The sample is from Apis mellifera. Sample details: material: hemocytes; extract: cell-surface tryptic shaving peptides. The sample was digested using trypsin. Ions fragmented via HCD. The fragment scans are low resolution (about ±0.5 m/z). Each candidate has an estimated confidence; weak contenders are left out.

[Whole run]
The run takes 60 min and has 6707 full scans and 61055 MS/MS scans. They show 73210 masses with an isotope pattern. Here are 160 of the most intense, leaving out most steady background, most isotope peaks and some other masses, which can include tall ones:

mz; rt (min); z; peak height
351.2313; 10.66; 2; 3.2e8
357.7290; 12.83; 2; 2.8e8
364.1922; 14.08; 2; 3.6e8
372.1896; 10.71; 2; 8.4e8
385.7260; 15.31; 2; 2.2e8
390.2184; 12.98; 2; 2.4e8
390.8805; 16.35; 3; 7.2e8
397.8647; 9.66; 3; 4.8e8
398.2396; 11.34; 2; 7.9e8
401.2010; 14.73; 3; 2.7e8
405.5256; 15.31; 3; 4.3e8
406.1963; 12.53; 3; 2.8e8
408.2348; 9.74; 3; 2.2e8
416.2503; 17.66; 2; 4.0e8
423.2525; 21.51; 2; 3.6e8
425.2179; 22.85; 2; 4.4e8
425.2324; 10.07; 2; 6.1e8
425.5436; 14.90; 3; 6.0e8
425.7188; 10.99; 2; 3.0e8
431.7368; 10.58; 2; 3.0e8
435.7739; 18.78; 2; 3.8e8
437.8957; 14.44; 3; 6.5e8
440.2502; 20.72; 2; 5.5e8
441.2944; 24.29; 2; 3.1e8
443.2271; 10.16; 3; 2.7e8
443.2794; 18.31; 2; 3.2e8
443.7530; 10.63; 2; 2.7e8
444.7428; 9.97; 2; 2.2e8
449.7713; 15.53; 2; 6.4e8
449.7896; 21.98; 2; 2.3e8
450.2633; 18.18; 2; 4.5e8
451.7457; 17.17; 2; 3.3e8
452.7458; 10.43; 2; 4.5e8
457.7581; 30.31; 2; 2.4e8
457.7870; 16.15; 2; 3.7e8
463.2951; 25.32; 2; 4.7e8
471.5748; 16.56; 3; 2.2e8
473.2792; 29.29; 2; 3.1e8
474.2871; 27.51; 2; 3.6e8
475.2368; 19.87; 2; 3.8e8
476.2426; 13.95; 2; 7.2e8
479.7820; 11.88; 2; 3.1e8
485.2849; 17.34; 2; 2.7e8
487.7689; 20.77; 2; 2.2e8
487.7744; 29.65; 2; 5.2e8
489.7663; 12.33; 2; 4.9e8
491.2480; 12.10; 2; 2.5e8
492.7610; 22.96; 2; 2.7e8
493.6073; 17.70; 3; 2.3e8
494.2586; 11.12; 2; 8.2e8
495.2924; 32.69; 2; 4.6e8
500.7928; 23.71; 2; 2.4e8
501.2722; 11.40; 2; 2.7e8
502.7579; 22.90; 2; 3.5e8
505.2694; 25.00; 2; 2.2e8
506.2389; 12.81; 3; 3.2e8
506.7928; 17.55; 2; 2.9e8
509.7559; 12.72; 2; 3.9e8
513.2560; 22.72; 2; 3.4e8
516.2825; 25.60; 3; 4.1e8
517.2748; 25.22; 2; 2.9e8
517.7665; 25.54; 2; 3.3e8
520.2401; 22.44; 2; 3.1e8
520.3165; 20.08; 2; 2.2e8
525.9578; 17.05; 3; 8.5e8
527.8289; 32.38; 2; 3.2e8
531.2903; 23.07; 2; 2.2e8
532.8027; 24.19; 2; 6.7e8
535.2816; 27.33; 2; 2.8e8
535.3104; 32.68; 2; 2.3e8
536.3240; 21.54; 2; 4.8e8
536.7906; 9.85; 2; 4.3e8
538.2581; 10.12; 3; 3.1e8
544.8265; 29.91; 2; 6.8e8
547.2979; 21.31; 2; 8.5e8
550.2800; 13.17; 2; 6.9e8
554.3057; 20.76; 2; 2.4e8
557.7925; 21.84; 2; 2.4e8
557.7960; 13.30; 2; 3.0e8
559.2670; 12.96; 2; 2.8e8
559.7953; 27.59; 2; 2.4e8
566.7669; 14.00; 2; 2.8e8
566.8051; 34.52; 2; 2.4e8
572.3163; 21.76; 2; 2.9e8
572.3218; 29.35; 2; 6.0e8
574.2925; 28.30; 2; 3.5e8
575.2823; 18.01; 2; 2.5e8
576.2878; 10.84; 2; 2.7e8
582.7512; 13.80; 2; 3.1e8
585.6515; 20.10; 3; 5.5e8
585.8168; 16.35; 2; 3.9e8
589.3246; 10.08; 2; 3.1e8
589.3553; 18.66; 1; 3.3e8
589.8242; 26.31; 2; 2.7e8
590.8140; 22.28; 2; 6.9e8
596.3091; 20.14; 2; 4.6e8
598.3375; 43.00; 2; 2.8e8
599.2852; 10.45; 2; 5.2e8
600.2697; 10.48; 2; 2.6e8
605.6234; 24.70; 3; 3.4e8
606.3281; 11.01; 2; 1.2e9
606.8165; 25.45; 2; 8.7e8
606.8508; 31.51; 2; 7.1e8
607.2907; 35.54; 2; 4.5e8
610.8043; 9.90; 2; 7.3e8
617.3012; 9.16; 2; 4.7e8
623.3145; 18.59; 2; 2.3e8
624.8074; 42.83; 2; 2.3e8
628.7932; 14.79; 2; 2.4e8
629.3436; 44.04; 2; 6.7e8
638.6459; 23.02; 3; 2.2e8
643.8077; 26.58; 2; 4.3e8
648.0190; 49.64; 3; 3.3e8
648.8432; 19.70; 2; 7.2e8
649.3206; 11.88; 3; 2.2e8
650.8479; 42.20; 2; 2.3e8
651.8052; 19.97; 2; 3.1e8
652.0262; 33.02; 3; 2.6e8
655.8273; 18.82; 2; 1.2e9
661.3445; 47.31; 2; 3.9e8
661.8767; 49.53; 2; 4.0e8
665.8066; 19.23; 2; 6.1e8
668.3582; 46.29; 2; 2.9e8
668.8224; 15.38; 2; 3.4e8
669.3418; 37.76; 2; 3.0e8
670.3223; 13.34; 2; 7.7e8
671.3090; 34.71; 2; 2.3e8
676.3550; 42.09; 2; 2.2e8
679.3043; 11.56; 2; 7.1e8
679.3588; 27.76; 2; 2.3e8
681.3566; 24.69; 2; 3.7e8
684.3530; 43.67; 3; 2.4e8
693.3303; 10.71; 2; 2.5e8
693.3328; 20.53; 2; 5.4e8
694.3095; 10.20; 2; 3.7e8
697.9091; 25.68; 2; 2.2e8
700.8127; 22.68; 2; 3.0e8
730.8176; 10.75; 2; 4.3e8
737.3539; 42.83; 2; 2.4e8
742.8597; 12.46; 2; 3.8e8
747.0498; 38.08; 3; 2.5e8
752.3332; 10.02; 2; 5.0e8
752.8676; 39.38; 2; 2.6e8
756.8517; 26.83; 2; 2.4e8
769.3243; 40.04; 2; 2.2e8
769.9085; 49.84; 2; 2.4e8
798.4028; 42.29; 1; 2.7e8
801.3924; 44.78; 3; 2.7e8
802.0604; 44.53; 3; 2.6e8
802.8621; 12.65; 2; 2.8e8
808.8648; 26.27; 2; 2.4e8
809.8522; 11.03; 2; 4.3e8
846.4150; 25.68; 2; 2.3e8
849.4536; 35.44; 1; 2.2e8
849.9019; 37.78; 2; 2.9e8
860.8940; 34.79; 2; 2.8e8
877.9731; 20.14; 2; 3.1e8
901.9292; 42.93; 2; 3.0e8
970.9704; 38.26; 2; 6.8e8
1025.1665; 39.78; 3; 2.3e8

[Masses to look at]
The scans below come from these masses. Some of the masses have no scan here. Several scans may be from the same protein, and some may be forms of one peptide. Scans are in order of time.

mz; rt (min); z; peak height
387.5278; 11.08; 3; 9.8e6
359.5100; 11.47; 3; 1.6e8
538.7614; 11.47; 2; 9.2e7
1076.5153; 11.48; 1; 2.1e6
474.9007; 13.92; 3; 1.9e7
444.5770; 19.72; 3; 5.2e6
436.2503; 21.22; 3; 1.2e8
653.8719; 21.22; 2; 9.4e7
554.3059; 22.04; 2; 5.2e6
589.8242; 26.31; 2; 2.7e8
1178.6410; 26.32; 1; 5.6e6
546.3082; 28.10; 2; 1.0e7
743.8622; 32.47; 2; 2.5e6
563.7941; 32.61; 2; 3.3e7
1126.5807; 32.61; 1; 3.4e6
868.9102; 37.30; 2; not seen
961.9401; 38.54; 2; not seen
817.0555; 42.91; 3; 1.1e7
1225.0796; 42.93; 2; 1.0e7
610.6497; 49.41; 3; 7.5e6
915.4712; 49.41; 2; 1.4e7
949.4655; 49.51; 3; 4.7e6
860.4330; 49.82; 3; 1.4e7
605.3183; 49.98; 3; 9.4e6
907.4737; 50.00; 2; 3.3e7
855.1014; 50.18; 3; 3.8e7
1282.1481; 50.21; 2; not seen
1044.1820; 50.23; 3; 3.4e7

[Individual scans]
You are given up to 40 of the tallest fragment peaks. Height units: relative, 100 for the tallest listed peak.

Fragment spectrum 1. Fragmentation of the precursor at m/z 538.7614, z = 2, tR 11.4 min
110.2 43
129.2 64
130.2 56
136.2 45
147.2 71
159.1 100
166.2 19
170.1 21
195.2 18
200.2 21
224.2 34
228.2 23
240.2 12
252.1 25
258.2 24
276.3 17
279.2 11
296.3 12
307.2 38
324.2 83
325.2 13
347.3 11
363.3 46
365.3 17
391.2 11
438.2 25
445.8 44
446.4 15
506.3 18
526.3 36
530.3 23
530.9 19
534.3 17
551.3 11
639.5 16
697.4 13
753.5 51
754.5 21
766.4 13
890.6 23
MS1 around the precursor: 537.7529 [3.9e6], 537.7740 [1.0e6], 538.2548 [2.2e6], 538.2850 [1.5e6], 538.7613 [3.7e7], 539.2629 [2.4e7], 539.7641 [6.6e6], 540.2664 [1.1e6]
Best candidate: WHNIYSEK (confidence 99%)
Source protein: Hexamerin 70a (Hex70a, A0A8U0WQF3)
Annotation: {"147.2": "y1", "276.3": "y2", "363.3": "y3", "526.3": "y4", "639.5": "y5", "753.5": "y6", "890.6": "y7", "445.8": "y7 2+", "324.2": "b2", "438.2": "b3", "551.3": "b4", "129.2": "y1-H2O", "258.2": "y2-H2O", "534.3": "b4-NH3", "697.4": "b5-NH3", "296.3": "a2", "110.2": "imm. H", "136.2": "imm. Y", "754.5": "y6 isotope"}

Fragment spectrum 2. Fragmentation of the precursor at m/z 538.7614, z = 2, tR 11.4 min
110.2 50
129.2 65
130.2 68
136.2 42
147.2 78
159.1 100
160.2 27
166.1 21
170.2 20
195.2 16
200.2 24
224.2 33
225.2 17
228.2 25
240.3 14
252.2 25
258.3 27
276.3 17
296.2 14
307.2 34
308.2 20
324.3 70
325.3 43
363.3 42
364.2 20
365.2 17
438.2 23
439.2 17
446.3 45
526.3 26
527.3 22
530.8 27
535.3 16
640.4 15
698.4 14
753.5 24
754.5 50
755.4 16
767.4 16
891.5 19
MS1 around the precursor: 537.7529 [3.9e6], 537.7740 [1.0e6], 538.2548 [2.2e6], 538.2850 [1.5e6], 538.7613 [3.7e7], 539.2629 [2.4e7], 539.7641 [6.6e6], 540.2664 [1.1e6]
Same precursor as scan 1 and at about the same time. The peaks in common include scan 1's b2, b3, y1, y2, y3, y4 and y6.
Best candidate: WHNIYSEK (confidence 99%)
Source protein: Hexamerin 70a (Hex70a, A0A8U0WQF3)
Annotation: {"147.2": "y1", "276.3": "y2", "363.3": "y3", "526.3": "y4", "753.5": "y6", "324.3": "b2", "438.2": "b3", "129.2": "y1-H2O", "130.2": "y1-NH3", "258.3": "y2-H2O", "296.2": "a2", "110.2": "imm. H", "136.2": "imm. Y"}

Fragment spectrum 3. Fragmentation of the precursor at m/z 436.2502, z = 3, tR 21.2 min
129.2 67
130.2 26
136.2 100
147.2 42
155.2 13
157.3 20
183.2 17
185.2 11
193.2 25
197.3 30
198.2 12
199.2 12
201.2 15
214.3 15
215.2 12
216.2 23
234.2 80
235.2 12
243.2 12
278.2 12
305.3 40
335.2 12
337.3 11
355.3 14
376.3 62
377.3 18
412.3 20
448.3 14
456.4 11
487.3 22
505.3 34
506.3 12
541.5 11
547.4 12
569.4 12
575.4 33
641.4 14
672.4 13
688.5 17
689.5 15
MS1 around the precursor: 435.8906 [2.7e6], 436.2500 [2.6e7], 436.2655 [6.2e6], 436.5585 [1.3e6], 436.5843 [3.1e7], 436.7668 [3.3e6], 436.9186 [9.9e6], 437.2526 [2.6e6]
Best candidate: KILGYNLEAASK (confidence 99%)
Source protein: Hexamerin 70a (Hex70a, A0A8U0WQF3)
Annotation: {"147.2": "y1", "234.2": "y2", "305.3": "y3", "376.3": "y4", "505.3": "y5", "448.3": "y8 2+", "355.3": "b3", "412.3": "b4", "575.4": "b5", "129.2": "y1-H2O", "216.2": "y2-H2O", "487.3": "y5-H2O", "337.3": "b3-H2O", "214.3": "a2", "547.4": "a5", "136.2": "imm. Y", "377.3": "y4 isotope", "506.3": "y5 isotope"}

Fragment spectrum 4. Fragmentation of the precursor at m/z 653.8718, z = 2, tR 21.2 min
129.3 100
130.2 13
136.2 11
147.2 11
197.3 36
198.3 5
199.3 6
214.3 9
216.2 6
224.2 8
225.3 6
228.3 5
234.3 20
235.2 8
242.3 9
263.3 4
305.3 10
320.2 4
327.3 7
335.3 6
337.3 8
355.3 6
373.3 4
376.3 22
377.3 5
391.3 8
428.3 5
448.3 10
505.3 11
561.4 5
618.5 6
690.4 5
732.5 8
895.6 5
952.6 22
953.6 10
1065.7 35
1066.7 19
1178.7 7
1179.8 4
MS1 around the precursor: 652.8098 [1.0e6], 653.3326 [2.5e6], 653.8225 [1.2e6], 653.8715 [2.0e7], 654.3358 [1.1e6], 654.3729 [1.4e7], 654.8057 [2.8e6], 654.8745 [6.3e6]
The same neutral mass as scan 3, at another charge and at about the same time. The peaks in common include scan 3's b3, y1, y2, y3, y4, y5 and y8 2+.
Best candidate: KILGYNLEAASK (confidence 99%)
Source protein: Hexamerin 70a (Hex70a, A0A8U0WQF3)
Annotation: {"147.2": "y1", "234.3": "y2", "305.3": "y3", "376.3": "y4", "505.3": "y5", "618.5": "y6", "732.5": "y7", "895.6": "y8", "448.3": "y8 2+", "952.6": "y9", "1065.7": "y10", "1178.7": "y11", "242.3": "b2", "355.3": "b3", "129.3": "y1-H2O", "216.2": "y2-H2O", "224.2": "b2-H2O", "337.3": "b3-H2O", "214.3": "a2", "327.3": "a3", "136.2": "imm. Y", "377.3": "y4 isotope", "953.6": "y9 isotope", "1066.7": "y10 isotope", "1179.8": "y11 isotope"}

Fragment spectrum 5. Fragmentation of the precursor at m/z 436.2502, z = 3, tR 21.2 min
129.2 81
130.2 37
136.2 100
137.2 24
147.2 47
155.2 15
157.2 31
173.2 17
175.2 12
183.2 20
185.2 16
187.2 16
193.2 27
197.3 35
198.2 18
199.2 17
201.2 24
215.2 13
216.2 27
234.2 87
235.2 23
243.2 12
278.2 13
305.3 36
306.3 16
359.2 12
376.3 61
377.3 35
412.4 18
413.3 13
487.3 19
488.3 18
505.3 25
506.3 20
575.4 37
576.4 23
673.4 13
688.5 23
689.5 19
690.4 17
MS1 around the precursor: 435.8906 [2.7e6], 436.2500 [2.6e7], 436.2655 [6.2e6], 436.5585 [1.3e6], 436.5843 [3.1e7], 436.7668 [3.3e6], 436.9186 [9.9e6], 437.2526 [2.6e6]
The same precursor as scan 3 and at about the same time. Shared peaks include that scan's b4, b5, y1, y2, y3, y4 and y5.
Best candidate: KILGYNLEAASK (confidence 99%)
Source protein: Hexamerin 70a (Hex70a, A0A8U0WQF3)
Annotation: {"147.2": "y1", "234.2": "y2", "305.3": "y3", "376.3": "y4", "505.3": "y5", "412.4": "b4", "575.4": "b5", "129.2": "y1-H2O", "216.2": "y2-H2O", "359.2": "y4-NH3", "487.3": "y5-H2O", "136.2": "imm. Y"}

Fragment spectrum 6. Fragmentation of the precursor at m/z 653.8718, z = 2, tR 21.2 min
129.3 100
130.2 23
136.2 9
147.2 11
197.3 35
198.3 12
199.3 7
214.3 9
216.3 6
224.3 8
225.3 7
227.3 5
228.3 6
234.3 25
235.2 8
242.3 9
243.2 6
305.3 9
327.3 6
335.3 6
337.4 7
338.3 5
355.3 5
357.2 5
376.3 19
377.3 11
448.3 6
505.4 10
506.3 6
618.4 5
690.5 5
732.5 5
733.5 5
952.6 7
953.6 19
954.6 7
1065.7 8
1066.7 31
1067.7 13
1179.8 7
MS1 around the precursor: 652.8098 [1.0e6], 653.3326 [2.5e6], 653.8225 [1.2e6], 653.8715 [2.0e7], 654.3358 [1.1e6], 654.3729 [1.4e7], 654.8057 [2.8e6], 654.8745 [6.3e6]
Same precursor as scan 4 and at about the same time. Shared peaks include scan 4's y3, y4, y5, y6, y7, y8 2+, y9 and y10.
Best candidate: KILGYNLEAASK (confidence 99%)
Source protein: Hexamerin 70a (Hex70a, A0A8U0WQF3)
Annotation: {"147.2": "y1", "234.3": "y2", "305.3": "y3", "376.3": "y4", "505.4": "y5", "618.4": "y6", "732.5": "y7", "448.3": "y8 2+", "952.6": "y9", "1065.7": "y10", "242.3": "b2", "355.3": "b3", "129.3": "y1-H2O", "216.3": "y2-H2O", "224.3": "b2-H2O", "337.4": "b3-H2O", "214.3": "a2", "327.3": "a3", "136.2": "imm. Y"}

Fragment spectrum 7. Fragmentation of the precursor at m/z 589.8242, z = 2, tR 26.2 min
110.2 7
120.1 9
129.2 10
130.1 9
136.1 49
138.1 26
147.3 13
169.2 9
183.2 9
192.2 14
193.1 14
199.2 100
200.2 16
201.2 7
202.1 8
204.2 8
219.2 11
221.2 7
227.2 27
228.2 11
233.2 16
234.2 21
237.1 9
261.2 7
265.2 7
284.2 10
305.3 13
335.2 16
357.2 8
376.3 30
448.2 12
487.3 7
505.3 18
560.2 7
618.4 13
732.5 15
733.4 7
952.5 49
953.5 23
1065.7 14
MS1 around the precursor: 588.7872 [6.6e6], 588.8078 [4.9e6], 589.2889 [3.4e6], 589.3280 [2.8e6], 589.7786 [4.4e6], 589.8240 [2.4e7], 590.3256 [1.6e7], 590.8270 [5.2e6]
Against scan 3, this peptide measures about 128.09 Da lighter. Recurring here: scan 3's y1, y2, y3, y4, y5 and y8 2+. Shifted by that mass: that scan's b3 to 227.2 (b2 here), b4 to 284.2 (b3 here).
Best candidate: ILGYNLEAASK (confidence 99%)
Source protein: Hexamerin 70a (Hex70a, A0A8U0WQF3)
Annotation: {"147.3": "y1", "234.2": "y2", "305.3": "y3", "376.3": "y4", "505.3": "y5", "618.4": "y6", "732.5": "y7", "448.2": "y8 2+", "952.5": "y9", "1065.7": "y10", "227.2": "b2", "284.2": "b3", "129.2": "y1-H2O", "487.3": "y5-H2O", "199.2": "a2", "136.1": "imm. Y", "733.4": "y7 isotope", "953.5": "y9 isotope"}

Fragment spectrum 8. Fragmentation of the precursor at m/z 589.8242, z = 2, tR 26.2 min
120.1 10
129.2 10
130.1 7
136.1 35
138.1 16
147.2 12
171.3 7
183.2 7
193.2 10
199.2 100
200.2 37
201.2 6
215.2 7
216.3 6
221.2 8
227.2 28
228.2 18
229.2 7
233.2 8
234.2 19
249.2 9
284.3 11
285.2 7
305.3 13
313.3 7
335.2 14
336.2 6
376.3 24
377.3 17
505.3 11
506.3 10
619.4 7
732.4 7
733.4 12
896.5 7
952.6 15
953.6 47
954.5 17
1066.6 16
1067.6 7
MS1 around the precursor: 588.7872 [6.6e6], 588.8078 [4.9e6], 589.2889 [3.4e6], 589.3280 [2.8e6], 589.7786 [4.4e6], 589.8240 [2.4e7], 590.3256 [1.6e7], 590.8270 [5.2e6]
Same precursor as scan 7 and at about the same time. Shared peaks include that scan's b3, y1, y2, y3, y4, y5, y7 and y9.
Best candidate: ILGYNLEAASK (confidence 99%)
Source protein: Hexamerin 70a (Hex70a, A0A8U0WQF3)
Annotation: {"147.2": "y1", "234.2": "y2", "305.3": "y3", "376.3": "y4", "505.3": "y5", "732.4": "y7", "952.6": "y9", "227.2": "b2", "284.3": "b3", "129.2": "y1-H2O", "199.2": "a2", "136.1": "imm. Y"}

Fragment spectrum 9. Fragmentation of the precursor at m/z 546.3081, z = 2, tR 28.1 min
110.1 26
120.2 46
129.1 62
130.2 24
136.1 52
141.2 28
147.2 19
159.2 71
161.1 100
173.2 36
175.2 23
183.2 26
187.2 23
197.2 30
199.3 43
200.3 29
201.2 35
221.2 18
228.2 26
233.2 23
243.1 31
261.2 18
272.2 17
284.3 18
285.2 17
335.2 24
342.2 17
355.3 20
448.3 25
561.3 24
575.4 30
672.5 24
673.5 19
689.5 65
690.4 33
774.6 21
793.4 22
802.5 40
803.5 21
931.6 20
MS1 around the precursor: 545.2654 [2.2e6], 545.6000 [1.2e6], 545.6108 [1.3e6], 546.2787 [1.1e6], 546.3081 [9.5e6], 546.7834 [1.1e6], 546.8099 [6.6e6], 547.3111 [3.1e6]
Relative to scan 3, the neutral mass is about 215.13 Da lighter. The peaks in common include that scan's b3 and b5. Moved by the same mass: that scan's y4 to 161.1 (y2 here).
Best candidate: KILGYNLEAA (confidence 99%)
Source protein: Hexamerin 70a (Hex70a, A0A8U0WQF3)
Annotation: {"161.1": "y2", "355.3": "b3", "575.4": "b5", "689.5": "b6", "802.5": "b7", "931.6": "b8", "272.2": "y3-H2O", "672.5": "b6-NH3", "136.1": "imm. Y", "690.4": "b6 isotope", "803.5": "b7 isotope"}

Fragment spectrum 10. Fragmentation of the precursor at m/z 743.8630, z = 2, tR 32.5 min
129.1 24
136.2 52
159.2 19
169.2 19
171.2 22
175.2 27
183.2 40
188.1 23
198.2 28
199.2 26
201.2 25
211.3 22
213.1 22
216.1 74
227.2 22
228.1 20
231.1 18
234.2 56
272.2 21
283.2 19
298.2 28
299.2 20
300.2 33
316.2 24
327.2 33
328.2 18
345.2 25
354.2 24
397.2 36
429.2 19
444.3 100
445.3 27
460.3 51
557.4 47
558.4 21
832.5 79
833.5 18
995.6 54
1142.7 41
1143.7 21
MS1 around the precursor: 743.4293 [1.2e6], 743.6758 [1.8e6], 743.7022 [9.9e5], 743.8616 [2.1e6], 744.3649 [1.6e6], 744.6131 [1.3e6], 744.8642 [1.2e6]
Best candidate: NTEFYGSIDTLAR (confidence 99%)
Source protein: Hexamerin 70a (Hex70a, A0A8U0WQF3)
Annotation: {"175.2": "y1", "460.3": "y4", "832.5": "y8", "995.6": "y9", "1142.7": "y10", "216.1": "b2", "345.2": "b3", "198.2": "b2-H2O", "327.2": "b3-H2O", "188.1": "a2", "136.2": "imm. Y", "833.5": "y8 isotope", "1143.7": "y10 isotope"}

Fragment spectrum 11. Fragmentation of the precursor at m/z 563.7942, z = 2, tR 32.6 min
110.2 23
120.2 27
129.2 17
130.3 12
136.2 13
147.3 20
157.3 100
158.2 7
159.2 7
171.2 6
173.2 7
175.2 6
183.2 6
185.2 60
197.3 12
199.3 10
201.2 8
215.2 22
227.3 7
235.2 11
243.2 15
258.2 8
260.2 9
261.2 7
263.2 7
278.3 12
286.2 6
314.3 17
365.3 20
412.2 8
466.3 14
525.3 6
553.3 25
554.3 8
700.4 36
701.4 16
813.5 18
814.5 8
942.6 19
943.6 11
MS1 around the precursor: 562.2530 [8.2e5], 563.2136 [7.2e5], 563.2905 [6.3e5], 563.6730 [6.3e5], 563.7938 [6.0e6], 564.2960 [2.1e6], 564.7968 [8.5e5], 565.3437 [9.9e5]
Best candidate: ALEIFSTSMK (confidence 99%)
Source protein: Hexamerin 70a (Hex70a, A0A8U0WQF3)
Annotation: {"147.3": "y1", "278.3": "y2", "365.3": "y3", "466.3": "y4", "553.3": "y5", "700.4": "y6", "813.5": "y7", "942.6": "y8", "185.2": "b2", "314.3": "b3", "129.2": "y1-H2O", "260.2": "y2-H2O", "157.3": "a2", "286.2": "a3", "120.2": "imm. F", "554.3": "y5 isotope", "701.4": "y6 isotope", "814.5": "y7 isotope", "943.6": "y8 isotope"}

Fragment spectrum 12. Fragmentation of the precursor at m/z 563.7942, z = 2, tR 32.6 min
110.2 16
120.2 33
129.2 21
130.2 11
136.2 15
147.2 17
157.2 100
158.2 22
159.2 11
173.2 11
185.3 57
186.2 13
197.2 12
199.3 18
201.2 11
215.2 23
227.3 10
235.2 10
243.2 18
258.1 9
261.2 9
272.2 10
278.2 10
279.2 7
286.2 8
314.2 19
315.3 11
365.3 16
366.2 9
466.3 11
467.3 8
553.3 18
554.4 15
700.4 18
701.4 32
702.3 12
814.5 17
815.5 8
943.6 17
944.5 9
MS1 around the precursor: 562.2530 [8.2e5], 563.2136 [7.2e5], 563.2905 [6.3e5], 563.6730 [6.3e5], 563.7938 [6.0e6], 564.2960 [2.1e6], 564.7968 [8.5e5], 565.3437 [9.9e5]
The same precursor as scan 11 and at about the same time. The peaks in common include that scan's b2, b3, y1, y2, y3, y4, y5 and y6.
Best candidate: ALEIFSTSMK (confidence 99%)
Source protein: Hexamerin 70a (Hex70a, A0A8U0WQF3)
Annotation: {"147.2": "y1", "278.2": "y2", "365.3": "y3", "466.3": "y4", "553.3": "y5", "700.4": "y6", "185.3": "b2", "314.2": "b3", "129.2": "y1-H2O", "261.2": "y2-NH3", "157.2": "a2", "286.2": "a3", "120.2": "imm. F"}

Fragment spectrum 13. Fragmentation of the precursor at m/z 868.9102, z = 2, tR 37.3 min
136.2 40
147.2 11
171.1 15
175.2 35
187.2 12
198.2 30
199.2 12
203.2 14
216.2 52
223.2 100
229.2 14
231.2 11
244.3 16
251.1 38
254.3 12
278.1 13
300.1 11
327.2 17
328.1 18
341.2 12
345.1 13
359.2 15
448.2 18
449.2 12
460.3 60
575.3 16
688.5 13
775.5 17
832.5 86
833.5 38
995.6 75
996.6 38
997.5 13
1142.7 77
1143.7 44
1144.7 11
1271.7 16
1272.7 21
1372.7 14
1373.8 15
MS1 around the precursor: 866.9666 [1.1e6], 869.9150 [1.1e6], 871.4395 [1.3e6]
Compared with scan 10, this peptide measures about 250.09 Da heavier. Recurring here: that scan's y1, y4, y8, y9 and y10.
Best candidate: SYNTEFYGSIDTLAR (confidence 99%)
Source protein: Hexamerin 70a (Hex70a, A0A8U0WQF3)
Annotation: {"175.2": "y1", "359.2": "y3", "460.3": "y4", "575.3": "y5", "688.5": "y6", "775.5": "y7", "832.5": "y8", "995.6": "y9", "1142.7": "y10", "1271.7": "y11", "1372.7": "y12", "251.1": "b2", "229.2": "y2-NH3", "341.2": "y3-H2O", "448.2": "b4-H2O", "223.2": "a2", "136.2": "imm. Y", "833.5": "y8 isotope", "996.6": "y9 isotope", "1143.7": "y10 isotope", "1373.8": "y12 isotope"}

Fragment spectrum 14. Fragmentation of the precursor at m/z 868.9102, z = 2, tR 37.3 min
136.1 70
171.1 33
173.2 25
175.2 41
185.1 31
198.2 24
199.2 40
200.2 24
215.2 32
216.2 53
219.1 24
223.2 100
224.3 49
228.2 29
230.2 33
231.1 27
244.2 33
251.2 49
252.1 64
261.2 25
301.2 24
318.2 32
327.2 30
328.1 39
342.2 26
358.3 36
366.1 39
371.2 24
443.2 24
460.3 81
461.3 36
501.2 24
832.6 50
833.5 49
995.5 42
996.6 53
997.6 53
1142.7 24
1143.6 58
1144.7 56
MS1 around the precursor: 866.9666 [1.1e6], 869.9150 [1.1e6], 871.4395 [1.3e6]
The same precursor as scan 13 and at about the same time. Shared peaks include that scan's b2, y1, y4, y8, y9 and y10.
Best candidate: SYNTEFYGSIDTLAR (confidence 90%)
Source protein: Hexamerin 70a (Hex70a, A0A8U0WQF3)
Annotation: {"175.2": "y1", "460.3": "y4", "832.6": "y8", "995.5": "y9", "1142.7": "y10", "251.2": "b2", "228.2": "y2-H2O", "342.2": "y3-NH3", "223.2": "a2", "136.1": "imm. Y"}

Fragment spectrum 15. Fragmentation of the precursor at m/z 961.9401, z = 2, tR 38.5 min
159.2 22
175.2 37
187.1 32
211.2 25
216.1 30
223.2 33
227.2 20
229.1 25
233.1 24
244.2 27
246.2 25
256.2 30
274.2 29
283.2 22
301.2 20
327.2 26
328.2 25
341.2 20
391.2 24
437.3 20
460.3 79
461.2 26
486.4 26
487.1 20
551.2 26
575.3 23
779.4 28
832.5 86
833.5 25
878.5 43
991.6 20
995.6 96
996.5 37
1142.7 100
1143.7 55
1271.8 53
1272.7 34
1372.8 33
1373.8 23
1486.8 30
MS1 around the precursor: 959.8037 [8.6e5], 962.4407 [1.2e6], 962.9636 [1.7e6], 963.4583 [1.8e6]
Against scan 13, the neutral mass is about 186.06 Da heavier. The peaks in common include that scan's y1, y4, y5, y8, y9, y10, y11 and y12. Shifted by that mass: scan 13's b2 to 437.3 (b4 here).
Best candidate: ADSYNTEFYGSIDTLAR (confidence 99%)
Source protein: Hexamerin 70a (Hex70a, A0A8U0WQF3)
Annotation: {"175.2": "y1", "460.3": "y4", "575.3": "y5", "832.5": "y8", "995.6": "y9", "1142.7": "y10", "1271.8": "y11", "1372.8": "y12", "1486.8": "y13", "187.1": "b2", "274.2": "b3", "437.3": "b4", "551.2": "b5", "229.1": "y2-NH3", "341.2": "y3-H2O", "256.2": "b3-H2O", "159.2": "a2", "246.2": "y2 or a3", "461.2": "y4 isotope", "833.5": "y8 isotope", "996.5": "y9 isotope", "1143.7": "y10 isotope", "1272.7": "y11 isotope", "1373.8": "y12 isotope"}

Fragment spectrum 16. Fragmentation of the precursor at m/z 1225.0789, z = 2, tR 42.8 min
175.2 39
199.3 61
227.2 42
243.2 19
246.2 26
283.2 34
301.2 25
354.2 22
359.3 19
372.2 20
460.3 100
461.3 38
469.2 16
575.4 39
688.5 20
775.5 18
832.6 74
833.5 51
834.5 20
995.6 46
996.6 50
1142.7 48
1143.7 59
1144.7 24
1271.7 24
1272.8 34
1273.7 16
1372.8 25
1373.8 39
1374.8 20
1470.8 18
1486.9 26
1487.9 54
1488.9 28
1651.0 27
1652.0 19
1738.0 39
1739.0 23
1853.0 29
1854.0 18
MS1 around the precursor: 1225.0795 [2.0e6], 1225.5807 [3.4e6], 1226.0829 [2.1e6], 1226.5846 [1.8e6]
Compared with scan 15, the neutral mass is about 526.28 Da heavier. Shared peaks include scan 15's y4, y5, y8, y9, y10, y11, y12 and y13.
Best candidate: IIEGNADSYNTEFYGSIDTLAR (confidence 99%)
Source protein: Hexamerin 70a (Hex70a, A0A8U0WQF3)
Annotation: {"175.2": "y1", "246.2": "y2", "359.3": "y3", "460.3": "y4", "575.4": "y5", "688.5": "y6", "775.5": "y7", "832.6": "y8", "995.6": "y9", "1142.7": "y10", "1271.7": "y11", "1372.8": "y12", "1486.9": "y13", "227.2": "b2", "199.3": "a2", "461.3": "y4 isotope", "833.5": "y8 isotope"}

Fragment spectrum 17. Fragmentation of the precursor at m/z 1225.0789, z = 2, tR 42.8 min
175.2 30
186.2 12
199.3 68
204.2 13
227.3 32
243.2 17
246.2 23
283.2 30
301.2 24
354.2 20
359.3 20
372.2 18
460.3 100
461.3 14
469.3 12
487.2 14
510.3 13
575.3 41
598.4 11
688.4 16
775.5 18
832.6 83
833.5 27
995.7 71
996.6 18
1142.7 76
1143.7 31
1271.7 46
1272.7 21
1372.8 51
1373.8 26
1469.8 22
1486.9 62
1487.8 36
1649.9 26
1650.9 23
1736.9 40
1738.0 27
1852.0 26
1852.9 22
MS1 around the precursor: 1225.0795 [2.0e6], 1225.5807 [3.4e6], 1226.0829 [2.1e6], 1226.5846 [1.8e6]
Same precursor as scan 16 and at about the same time. The peaks in common include scan 16's y6, y7, y8, y9, y10, y11, y12 and y13.
Best candidate: IIEGNADSYNTEFYGSIDTLAR (confidence 99%)
Source protein: Hexamerin 70a (Hex70a, A0A8U0WQF3)
Annotation: {"175.2": "y1", "246.2": "y2", "359.3": "y3", "460.3": "y4", "575.3": "y5", "688.4": "y6", "775.5": "y7", "832.6": "y8", "995.7": "y9", "1142.7": "y10", "1271.7": "y11", "1372.8": "y12", "1486.9": "y13", "1649.9": "y14", "1736.9": "y15", "1852.0": "y16", "227.3": "b2", "598.4": "b6", "1469.8": "y13-NH3", "510.3": "b5-NH3", "199.3": "a2", "461.3": "y4 isotope", "833.5": "y8 isotope", "996.6": "y9 isotope", "1143.7": "y10 isotope", "1272.7": "y11 isotope", "1373.8": "y12 isotope", "1487.8": "y13 isotope", "1650.9": "y14 isotope", "1738.0": "y15 isotope", "1852.9": "y16 isotope"}

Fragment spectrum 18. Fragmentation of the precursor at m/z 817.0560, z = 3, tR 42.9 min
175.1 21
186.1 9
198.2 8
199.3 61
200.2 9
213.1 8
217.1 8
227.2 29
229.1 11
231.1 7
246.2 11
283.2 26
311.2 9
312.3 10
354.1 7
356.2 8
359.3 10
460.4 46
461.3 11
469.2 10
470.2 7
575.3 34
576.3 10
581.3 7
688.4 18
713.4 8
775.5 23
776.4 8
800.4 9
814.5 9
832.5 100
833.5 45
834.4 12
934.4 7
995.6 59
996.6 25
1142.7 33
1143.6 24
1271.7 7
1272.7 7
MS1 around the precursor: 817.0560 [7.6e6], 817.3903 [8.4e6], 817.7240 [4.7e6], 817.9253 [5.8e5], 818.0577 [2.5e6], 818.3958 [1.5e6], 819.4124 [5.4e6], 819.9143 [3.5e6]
The same neutral mass as scan 16, at another charge and at about the same time. Shared peaks include scan 16's y3, y4, y5, y6, y7, y8, y10 and y11.
Best candidate: IIEGNADSYNTEFYGSIDTLAR (confidence 99%)
Source protein: Hexamerin 70a (Hex70a, A0A8U0WQF3)
Annotation: {"175.1": "y1", "246.2": "y2", "359.3": "y3", "460.4": "y4", "231.1": "y4 2+", "575.3": "y5", "688.4": "y6", "775.5": "y7", "832.5": "y8", "1142.7": "y10", "1271.7": "y11", "227.2": "b2", "356.2": "b3", "713.4": "b7", "800.4": "b8", "229.1": "y2-NH3", "814.5": "y8-H2O", "199.3": "a2", "995.6": "y9 or b18 2+", "461.3": "y4 isotope", "576.3": "y5 isotope", "776.4": "y7 isotope", "833.5": "y8 isotope", "1143.6": "y10 isotope"}

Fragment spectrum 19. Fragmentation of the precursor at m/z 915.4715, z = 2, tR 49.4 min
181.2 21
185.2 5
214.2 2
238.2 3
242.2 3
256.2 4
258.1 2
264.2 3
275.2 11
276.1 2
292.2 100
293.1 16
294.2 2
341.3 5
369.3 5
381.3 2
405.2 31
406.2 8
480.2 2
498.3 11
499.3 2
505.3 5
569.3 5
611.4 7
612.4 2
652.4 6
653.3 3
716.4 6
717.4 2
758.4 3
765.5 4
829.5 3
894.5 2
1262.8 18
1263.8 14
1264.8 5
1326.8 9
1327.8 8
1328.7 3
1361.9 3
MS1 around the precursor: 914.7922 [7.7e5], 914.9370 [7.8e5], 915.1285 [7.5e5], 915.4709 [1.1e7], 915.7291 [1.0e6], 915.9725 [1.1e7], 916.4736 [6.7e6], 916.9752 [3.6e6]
Best candidate: YQIVPSALEIFSTSM[Oxidation]K (confidence 99%)
Source protein: Hexamerin 70a (Hex70a, A0A8U0WQF3)
Annotation: {"294.2": "y2", "381.3": "y3", "569.3": "y5", "716.4": "y6", "829.5": "y7", "1326.8": "y12", "292.2": "b2", "405.2": "b3", "275.2": "b2-NH3", "264.2": "a2", "406.2": "b3 isotope", "717.4": "y6 isotope", "1327.8": "y12 isotope"}

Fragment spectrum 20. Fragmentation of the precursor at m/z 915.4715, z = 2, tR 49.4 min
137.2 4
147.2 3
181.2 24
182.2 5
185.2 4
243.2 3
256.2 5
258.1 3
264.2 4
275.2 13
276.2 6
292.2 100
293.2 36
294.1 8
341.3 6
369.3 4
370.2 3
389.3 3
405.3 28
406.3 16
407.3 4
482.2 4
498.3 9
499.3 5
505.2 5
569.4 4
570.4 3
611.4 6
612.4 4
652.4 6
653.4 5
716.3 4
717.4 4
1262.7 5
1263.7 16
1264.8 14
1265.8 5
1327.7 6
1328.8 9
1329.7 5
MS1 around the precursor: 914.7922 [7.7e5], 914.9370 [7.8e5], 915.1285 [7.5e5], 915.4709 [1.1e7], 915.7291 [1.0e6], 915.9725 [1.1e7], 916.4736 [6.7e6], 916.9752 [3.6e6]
Same precursor as scan 19 and at about the same time. Shared peaks include scan 19's b2, b3, y5 and y6.
Best candidate: YQIVPSALEIFSTSM[Oxidation]K (confidence 90%)
Source protein: Hexamerin 70a (Hex70a, A0A8U0WQF3)
Annotation: {"147.2": "y1", "482.2": "y4", "569.4": "y5", "716.3": "y6", "292.2": "b2", "405.3": "b3", "275.2": "b2-NH3", "264.2": "a2"}

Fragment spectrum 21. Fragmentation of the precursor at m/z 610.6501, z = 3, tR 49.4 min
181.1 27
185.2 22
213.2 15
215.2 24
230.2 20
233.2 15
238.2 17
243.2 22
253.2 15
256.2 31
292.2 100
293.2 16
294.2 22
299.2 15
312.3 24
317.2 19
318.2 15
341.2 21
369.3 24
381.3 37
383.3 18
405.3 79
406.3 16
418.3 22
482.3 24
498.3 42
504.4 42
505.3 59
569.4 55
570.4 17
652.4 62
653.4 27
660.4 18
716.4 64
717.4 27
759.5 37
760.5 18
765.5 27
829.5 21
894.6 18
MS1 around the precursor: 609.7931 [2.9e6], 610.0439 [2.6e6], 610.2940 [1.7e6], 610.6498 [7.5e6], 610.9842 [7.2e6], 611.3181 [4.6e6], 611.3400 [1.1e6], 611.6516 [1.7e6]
The same neutral mass as scan 19, at another charge and at about the same time. Shared peaks include scan 19's b2, b3, y2, y3, y5, y6 and y7.
Best candidate: YQIVPSALEIFSTSM[Oxidation]K (confidence 99%)
Source protein: Hexamerin 70a (Hex70a, A0A8U0WQF3)
Annotation: {"294.2": "y2", "381.3": "y3", "482.3": "y4", "569.4": "y5", "716.4": "y6", "829.5": "y7", "292.2": "b2", "405.3": "b3", "504.4": "b4", "759.5": "b7", "406.3": "b3 isotope", "570.4": "y5 isotope", "717.4": "y6 isotope", "760.5": "b7 isotope"}

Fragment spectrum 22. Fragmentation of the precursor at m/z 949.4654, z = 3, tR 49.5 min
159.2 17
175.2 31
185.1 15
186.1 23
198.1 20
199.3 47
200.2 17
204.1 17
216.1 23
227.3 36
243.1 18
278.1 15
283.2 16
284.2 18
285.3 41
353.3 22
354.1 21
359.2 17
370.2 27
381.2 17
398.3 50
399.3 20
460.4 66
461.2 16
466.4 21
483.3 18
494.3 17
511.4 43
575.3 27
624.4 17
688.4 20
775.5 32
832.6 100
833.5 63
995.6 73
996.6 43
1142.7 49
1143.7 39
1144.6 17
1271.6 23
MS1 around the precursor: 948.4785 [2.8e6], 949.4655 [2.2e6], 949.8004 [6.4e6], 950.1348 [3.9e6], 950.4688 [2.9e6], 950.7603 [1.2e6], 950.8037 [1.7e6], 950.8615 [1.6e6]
Against scan 18, this peptide measures about 397.23 Da heavier. The peaks in common include that scan's y3, y4, y5, y6, y7, y8, y10 and y11.
Best candidate: ILGNIIEGNADSYNTEFYGSIDTLAR (confidence 99%)
Source protein: Hexamerin 70a (Hex70a, A0A8U0WQF3)
Annotation: {"175.2": "y1", "359.2": "y3", "460.4": "y4", "575.3": "y5", "688.4": "y6", "775.5": "y7", "832.6": "y8", "1142.7": "y10", "1271.6": "y11", "227.3": "b2", "284.2": "b3", "398.3": "b4", "511.4": "b5", "624.4": "b6", "381.2": "b4-NH3", "199.3": "a2", "370.2": "a4", "995.6": "y9 or b10", "461.2": "y4 isotope", "833.5": "y8 isotope", "1143.7": "y10 isotope"}

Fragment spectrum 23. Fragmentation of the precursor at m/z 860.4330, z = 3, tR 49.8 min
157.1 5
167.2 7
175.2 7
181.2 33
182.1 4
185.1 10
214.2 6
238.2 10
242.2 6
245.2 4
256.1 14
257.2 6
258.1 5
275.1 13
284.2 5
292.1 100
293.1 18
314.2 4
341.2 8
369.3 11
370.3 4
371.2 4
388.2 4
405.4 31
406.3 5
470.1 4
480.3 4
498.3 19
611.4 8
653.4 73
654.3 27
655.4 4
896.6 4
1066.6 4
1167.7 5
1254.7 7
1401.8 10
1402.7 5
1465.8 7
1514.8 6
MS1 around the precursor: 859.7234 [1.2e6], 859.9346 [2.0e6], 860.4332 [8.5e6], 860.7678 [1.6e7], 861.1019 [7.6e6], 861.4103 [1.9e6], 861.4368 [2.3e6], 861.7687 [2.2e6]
Compared with scan 21, this peptide measures about 749.35 Da heavier. Shared peaks include that scan's b2 and b3. Shifted by that mass: that scan's y6 to 1465.8 (y12 here).
Best candidate: YQIVPSALEIFSTSM[Oxidation]KDPAFYR (confidence 90%)
Source protein: Hexamerin 70a (Hex70a, A0A8U0WQF3)
Annotation: {"175.2": "y1", "653.4": "y5", "896.6": "y7", "1465.8": "y12", "292.1": "b2", "405.4": "b3", "157.1": "y1-H2O", "275.1": "b2-NH3", "388.2": "b3-NH3", "406.3": "b3 isotope", "654.3": "y5 isotope"}

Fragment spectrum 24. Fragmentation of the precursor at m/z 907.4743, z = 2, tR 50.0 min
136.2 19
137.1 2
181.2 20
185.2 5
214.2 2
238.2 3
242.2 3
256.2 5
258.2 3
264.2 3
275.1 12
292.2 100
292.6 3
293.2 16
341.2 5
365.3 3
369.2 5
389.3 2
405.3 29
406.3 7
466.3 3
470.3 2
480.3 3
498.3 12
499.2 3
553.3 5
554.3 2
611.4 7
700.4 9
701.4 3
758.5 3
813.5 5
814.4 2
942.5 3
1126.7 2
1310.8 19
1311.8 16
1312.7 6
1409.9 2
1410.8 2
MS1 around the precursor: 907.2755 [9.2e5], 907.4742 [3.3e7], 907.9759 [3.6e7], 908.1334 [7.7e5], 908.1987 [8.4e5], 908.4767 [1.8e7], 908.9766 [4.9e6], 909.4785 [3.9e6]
Relative to scan 19, the neutral mass is about 15.99 Da lighter. Shared peaks include scan 19's b2 and b3. Moved by the same mass: that scan's y3 to 365.3, y5 to 553.3, y6 to 700.4, y7 to 813.5, y12 to 1310.8.
Best candidate: YQIVPSALEIFSTSMK (confidence 99%)
Source protein: Hexamerin 70a (Hex70a, A0A8U0WQF3)
Annotation: {"365.3": "y3", "466.3": "y4", "553.3": "y5", "700.4": "y6", "813.5": "y7", "942.5": "y8", "1126.7": "y10", "1310.8": "y12", "1409.9": "y13", "292.2": "b2", "405.3": "b3", "275.1": "b2-NH3", "264.2": "a2", "406.3": "b3 isotope", "554.3": "y5 isotope", "701.4": "y6 isotope", "814.4": "y7 isotope", "1311.8": "y12 isotope", "1410.8": "y13 isotope"}

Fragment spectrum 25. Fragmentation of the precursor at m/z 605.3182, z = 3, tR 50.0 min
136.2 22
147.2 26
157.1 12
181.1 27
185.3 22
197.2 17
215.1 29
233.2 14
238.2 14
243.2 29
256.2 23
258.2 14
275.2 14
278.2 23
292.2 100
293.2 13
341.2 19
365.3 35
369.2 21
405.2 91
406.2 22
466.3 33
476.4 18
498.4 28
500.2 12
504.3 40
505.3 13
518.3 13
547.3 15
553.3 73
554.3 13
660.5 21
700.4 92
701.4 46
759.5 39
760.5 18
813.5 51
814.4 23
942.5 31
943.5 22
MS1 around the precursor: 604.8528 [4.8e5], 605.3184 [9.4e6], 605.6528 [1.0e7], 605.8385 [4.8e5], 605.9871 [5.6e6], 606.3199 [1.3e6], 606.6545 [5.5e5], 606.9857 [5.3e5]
The same neutral mass as scan 24, in a different charge state and at about the same time. Recurring here: scan 24's b2, b3, y3, y4, y5, y6, y7 and y8.
Best candidate: YQIVPSALEIFSTSMK (confidence 99%)
Source protein: Hexamerin 70a (Hex70a, A0A8U0WQF3)
Annotation: {"147.2": "y1", "278.2": "y2", "365.3": "y3", "466.3": "y4", "553.3": "y5", "700.4": "y6", "813.5": "y7", "942.5": "y8", "292.2": "b2", "405.2": "b3", "504.3": "b4", "759.5": "b7", "275.2": "b2-NH3", "476.4": "a4", "136.2": "imm. Y", "406.2": "b3 isotope", "505.3": "b4 isotope", "554.3": "y5 isotope", "701.4": "y6 isotope", "760.5": "b7 isotope", "814.4": "y7 isotope", "943.5": "y8 isotope"}

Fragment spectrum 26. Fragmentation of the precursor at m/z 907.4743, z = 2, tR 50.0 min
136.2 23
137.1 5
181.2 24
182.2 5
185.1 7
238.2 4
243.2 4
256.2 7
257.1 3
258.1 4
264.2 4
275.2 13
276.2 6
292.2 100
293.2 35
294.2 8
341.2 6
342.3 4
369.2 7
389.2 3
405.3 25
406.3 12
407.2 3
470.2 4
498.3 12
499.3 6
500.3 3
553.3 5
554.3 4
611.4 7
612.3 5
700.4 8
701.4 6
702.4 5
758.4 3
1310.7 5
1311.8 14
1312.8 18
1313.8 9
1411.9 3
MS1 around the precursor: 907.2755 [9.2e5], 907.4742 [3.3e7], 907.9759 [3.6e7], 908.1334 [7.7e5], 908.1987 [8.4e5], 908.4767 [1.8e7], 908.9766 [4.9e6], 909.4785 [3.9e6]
The same precursor as scan 24 and at about the same time. Shared peaks include scan 24's b2, b3, y5, y6 and y12.
Best candidate: YQIVPSALEIFSTSMK (confidence 90%)
Source protein: Hexamerin 70a (Hex70a, A0A8U0WQF3)
Annotation: {"553.3": "y5", "700.4": "y6", "1310.7": "y12", "292.2": "b2", "405.3": "b3", "275.2": "b2-NH3", "264.2": "a2"}

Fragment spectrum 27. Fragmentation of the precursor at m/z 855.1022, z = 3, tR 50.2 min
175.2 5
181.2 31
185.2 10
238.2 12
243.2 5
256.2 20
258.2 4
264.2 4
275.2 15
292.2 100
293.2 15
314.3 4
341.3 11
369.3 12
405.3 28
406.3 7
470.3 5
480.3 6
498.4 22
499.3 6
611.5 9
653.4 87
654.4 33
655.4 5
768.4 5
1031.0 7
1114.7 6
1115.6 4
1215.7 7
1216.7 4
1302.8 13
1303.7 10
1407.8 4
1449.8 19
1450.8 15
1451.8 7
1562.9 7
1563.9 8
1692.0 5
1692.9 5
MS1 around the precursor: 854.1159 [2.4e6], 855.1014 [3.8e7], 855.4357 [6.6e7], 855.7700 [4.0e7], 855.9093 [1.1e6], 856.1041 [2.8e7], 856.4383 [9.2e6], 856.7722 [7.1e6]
Compared with scan 23, the neutral mass is about 15.99 Da lighter. Shared peaks include scan 23's b2, b3, y1 and y5.
Best candidate: YQIVPSALEIFSTSMKDPAFYR (confidence 99%)
Source protein: Hexamerin 70a (Hex70a, A0A8U0WQF3)
Annotation: {"175.2": "y1", "243.2": "y3 2+", "653.4": "y5", "768.4": "y6", "1215.7": "y10", "1302.8": "y11", "1562.9": "y13", "1692.0": "y14", "292.2": "b2", "405.3": "b3", "275.2": "b2-NH3", "264.2": "a2", "1449.8": "b13 or y12", "406.3": "b3 isotope", "654.4": "y5 isotope", "1216.7": "y10 isotope", "1303.7": "y11 isotope", "1563.9": "y13 isotope", "1692.9": "y14 isotope"}

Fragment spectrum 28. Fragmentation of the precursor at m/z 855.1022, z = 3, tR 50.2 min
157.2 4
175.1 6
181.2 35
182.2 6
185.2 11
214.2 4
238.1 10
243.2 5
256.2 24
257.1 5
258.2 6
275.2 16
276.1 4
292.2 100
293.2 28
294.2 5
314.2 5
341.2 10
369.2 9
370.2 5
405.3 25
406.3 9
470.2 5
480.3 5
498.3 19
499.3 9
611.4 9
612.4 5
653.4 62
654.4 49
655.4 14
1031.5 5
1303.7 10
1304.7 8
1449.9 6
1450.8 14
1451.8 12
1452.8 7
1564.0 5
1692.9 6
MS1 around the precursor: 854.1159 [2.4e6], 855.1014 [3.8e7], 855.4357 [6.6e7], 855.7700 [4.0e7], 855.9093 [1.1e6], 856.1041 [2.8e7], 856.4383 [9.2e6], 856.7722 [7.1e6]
Same precursor as scan 27 and at about the same time. Shared peaks include scan 27's b2, b3, y1, y3 2+ and y5.
Best candidate: YQIVPSALEIFSTSMKDPAFYR (confidence 90%)
Source protein: Hexamerin 70a (Hex70a, A0A8U0WQF3)
Annotation: {"175.1": "y1", "243.2": "y3 2+", "653.4": "y5", "292.2": "b2", "405.3": "b3", "157.2": "y1-H2O", "275.2": "b2-NH3", "406.3": "b3 isotope"}

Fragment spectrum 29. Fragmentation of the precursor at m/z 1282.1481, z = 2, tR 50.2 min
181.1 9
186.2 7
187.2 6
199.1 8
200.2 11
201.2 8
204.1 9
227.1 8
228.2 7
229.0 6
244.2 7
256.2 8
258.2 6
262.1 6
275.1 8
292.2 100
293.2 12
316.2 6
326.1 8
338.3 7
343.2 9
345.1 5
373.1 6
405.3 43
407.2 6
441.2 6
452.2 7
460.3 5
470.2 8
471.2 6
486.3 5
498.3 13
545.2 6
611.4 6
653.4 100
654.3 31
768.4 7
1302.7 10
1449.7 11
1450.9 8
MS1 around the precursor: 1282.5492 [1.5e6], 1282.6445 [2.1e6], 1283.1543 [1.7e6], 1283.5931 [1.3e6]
The same neutral mass as scan 27, in a different charge state and at about the same time. Shared peaks include that scan's b2, b3, y5, y6 and y11.
Best candidate: YQIVPSALEIFSTSMKDPAFYR (confidence 90%)
Source protein: Hexamerin 70a (Hex70a, A0A8U0WQF3)
Annotation: {"338.3": "y2", "653.4": "y5", "768.4": "y6", "1302.7": "y11", "1449.7": "y12", "292.2": "b2", "405.3": "b3", "275.1": "b2-NH3", "486.3": "b4-H2O", "654.3": "y5 isotope", "1450.9": "y12 isotope"}

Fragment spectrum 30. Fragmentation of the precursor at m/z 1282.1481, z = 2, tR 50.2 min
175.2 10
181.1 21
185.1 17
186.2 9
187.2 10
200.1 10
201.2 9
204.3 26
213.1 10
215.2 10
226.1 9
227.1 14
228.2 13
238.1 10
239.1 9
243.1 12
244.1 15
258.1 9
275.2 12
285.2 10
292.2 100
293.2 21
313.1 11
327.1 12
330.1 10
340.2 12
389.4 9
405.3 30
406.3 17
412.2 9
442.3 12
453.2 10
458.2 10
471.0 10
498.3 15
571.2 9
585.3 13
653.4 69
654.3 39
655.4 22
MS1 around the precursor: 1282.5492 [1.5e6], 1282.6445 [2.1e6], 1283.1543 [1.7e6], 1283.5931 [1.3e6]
The same precursor as scan 29 and at about the same time. Shared peaks include that scan's b2, b3 and y5.
Best candidate: YQIVPSALEIFSTSMKDPAFYR (confidence 60%); anything else (confidence 40%)
Source protein: Hexamerin 70a (Hex70a, A0A8U0WQF3), if the peptide is right
Annotation: {"175.2": "y1", "653.4": "y5", "292.2": "b2", "405.3": "b3", "275.2": "b2-NH3", "654.3": "y5 isotope"}

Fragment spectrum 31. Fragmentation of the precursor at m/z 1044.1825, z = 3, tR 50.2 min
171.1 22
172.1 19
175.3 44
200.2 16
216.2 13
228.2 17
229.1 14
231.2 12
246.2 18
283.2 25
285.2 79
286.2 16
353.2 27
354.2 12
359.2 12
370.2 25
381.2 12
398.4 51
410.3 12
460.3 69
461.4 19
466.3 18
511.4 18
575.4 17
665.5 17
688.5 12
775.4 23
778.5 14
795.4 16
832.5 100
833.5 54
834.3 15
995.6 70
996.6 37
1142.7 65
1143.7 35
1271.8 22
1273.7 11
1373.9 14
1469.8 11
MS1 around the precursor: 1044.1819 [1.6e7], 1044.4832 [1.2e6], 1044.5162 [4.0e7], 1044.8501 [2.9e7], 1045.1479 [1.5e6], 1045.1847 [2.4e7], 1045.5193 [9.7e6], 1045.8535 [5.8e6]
Relative to scan 22, the neutral mass is about 284.15 Da heavier. Recurring here: that scan's y3, y4, y5, y6, y7, y8, y10 and y11. Moved by the same mass: scan 22's b2 to 511.4 (b5 here), b5 to 795.4 (b8 here).
Best candidate: GLNILGNIIEGNADSYNTEFYGSIDTLAR (confidence 99%)
Source protein: Hexamerin 70a (Hex70a, A0A8U0WQF3)
Annotation: {"175.3": "y1", "246.2": "y2", "359.2": "y3", "460.3": "y4", "575.4": "y5", "688.5": "y6", "775.4": "y7", "832.5": "y8", "995.6": "y9", "1142.7": "y10", "1271.8": "y11", "171.1": "b2", "285.2": "b3", "398.4": "b4", "511.4": "b5", "795.4": "b8", "228.2": "y2-H2O", "381.2": "b4-NH3", "665.5": "b7-NH3", "778.5": "b8-NH3", "370.2": "a4", "1469.8": "b28-H2O 2+ or y13-NH3", "461.4": "y4 isotope", "833.5": "y8 isotope", "996.6": "y9 isotope", "1143.7": "y10 isotope"}

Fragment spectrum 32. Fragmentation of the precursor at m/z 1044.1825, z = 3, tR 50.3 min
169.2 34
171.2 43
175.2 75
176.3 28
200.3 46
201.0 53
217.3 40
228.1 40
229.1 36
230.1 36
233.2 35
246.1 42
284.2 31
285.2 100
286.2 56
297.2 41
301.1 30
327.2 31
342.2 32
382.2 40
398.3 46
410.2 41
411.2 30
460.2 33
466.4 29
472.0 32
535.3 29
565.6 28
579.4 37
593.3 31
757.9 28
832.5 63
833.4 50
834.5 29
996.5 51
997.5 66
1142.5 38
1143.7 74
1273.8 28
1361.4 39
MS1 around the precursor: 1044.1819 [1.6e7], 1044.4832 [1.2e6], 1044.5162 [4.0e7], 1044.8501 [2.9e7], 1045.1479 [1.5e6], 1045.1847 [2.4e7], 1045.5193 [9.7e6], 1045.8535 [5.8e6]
The same precursor as scan 31 and at about the same time. Shared peaks include that scan's b2, b3, b4, y1, y2, y4, y8 and y10.
Best candidate: GLNILGNIIEGNADSYNTEFYGSIDTLAR (confidence 90%)
Source protein: Hexamerin 70a (Hex70a, A0A8U0WQF3)
Annotation: {"175.2": "y1", "246.1": "y2", "460.2": "y4", "832.5": "y8", "1142.5": "y10", "171.2": "b2", "285.2": "b3", "398.3": "b4", "228.1": "y2-H2O"}

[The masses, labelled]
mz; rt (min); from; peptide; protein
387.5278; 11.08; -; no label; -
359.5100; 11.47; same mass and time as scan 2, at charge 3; WHNIYSEK; Hex70a
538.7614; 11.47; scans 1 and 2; WHNIYSEK; Hex70a
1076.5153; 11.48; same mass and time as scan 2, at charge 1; WHNIYSEK; Hex70a
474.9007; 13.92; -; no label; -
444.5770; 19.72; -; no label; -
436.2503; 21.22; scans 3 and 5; KILGYNLEAASK; Hex70a
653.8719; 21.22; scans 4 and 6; KILGYNLEAASK; Hex70a
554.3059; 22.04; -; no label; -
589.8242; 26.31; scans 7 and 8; ILGYNLEAASK; Hex70a
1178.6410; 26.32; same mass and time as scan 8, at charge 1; ILGYNLEAASK; Hex70a
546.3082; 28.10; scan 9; KILGYNLEAA; Hex70a
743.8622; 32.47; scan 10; NTEFYGSIDTLAR; Hex70a
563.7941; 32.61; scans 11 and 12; ALEIFSTSMK; Hex70a
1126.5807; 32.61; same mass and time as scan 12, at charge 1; ALEIFSTSMK; Hex70a
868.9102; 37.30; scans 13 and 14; SYNTEFYGSIDTLAR; Hex70a
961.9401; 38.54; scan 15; ADSYNTEFYGSIDTLAR; Hex70a
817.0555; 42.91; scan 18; IIEGNADSYNTEFYGSIDTLAR; Hex70a
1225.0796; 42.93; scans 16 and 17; IIEGNADSYNTEFYGSIDTLAR; Hex70a
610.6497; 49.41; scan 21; YQIVPSALEIFSTSM[Oxidation]K; Hex70a
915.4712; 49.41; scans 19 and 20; YQIVPSALEIFSTSM[Oxidation]K; Hex70a
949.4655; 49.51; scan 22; ILGNIIEGNADSYNTEFYGSIDTLAR; Hex70a
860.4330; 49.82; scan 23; YQIVPSALEIFSTSM[Oxidation]KDPAFYR; Hex70a
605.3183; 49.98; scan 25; YQIVPSALEIFSTSMK; Hex70a
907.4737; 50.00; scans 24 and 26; YQIVPSALEIFSTSMK; Hex70a
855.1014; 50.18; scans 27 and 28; YQIVPSALEIFSTSMKDPAFYR; Hex70a
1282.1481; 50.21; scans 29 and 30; YQIVPSALEIFSTSMKDPAFYR; Hex70a
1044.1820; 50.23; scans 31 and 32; GLNILGNIIEGNADSYNTEFYGSIDTLAR; Hex70a

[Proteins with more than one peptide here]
- Scans 1, 2, 3, 4, 5, 6, 7, 8, 9, 10, 11, 12, 13, 14, 15, 16, 17, 18, 19, 20, 21, 22, 23, 24, 25, 26, 27, 28, 29, 31 and 32: 13 peptides of Hexamerin 70a (Hex70a, A0A8U0WQF3). These scans cover residues 350-420 of its 684 residues. Scan 30 may belong here too.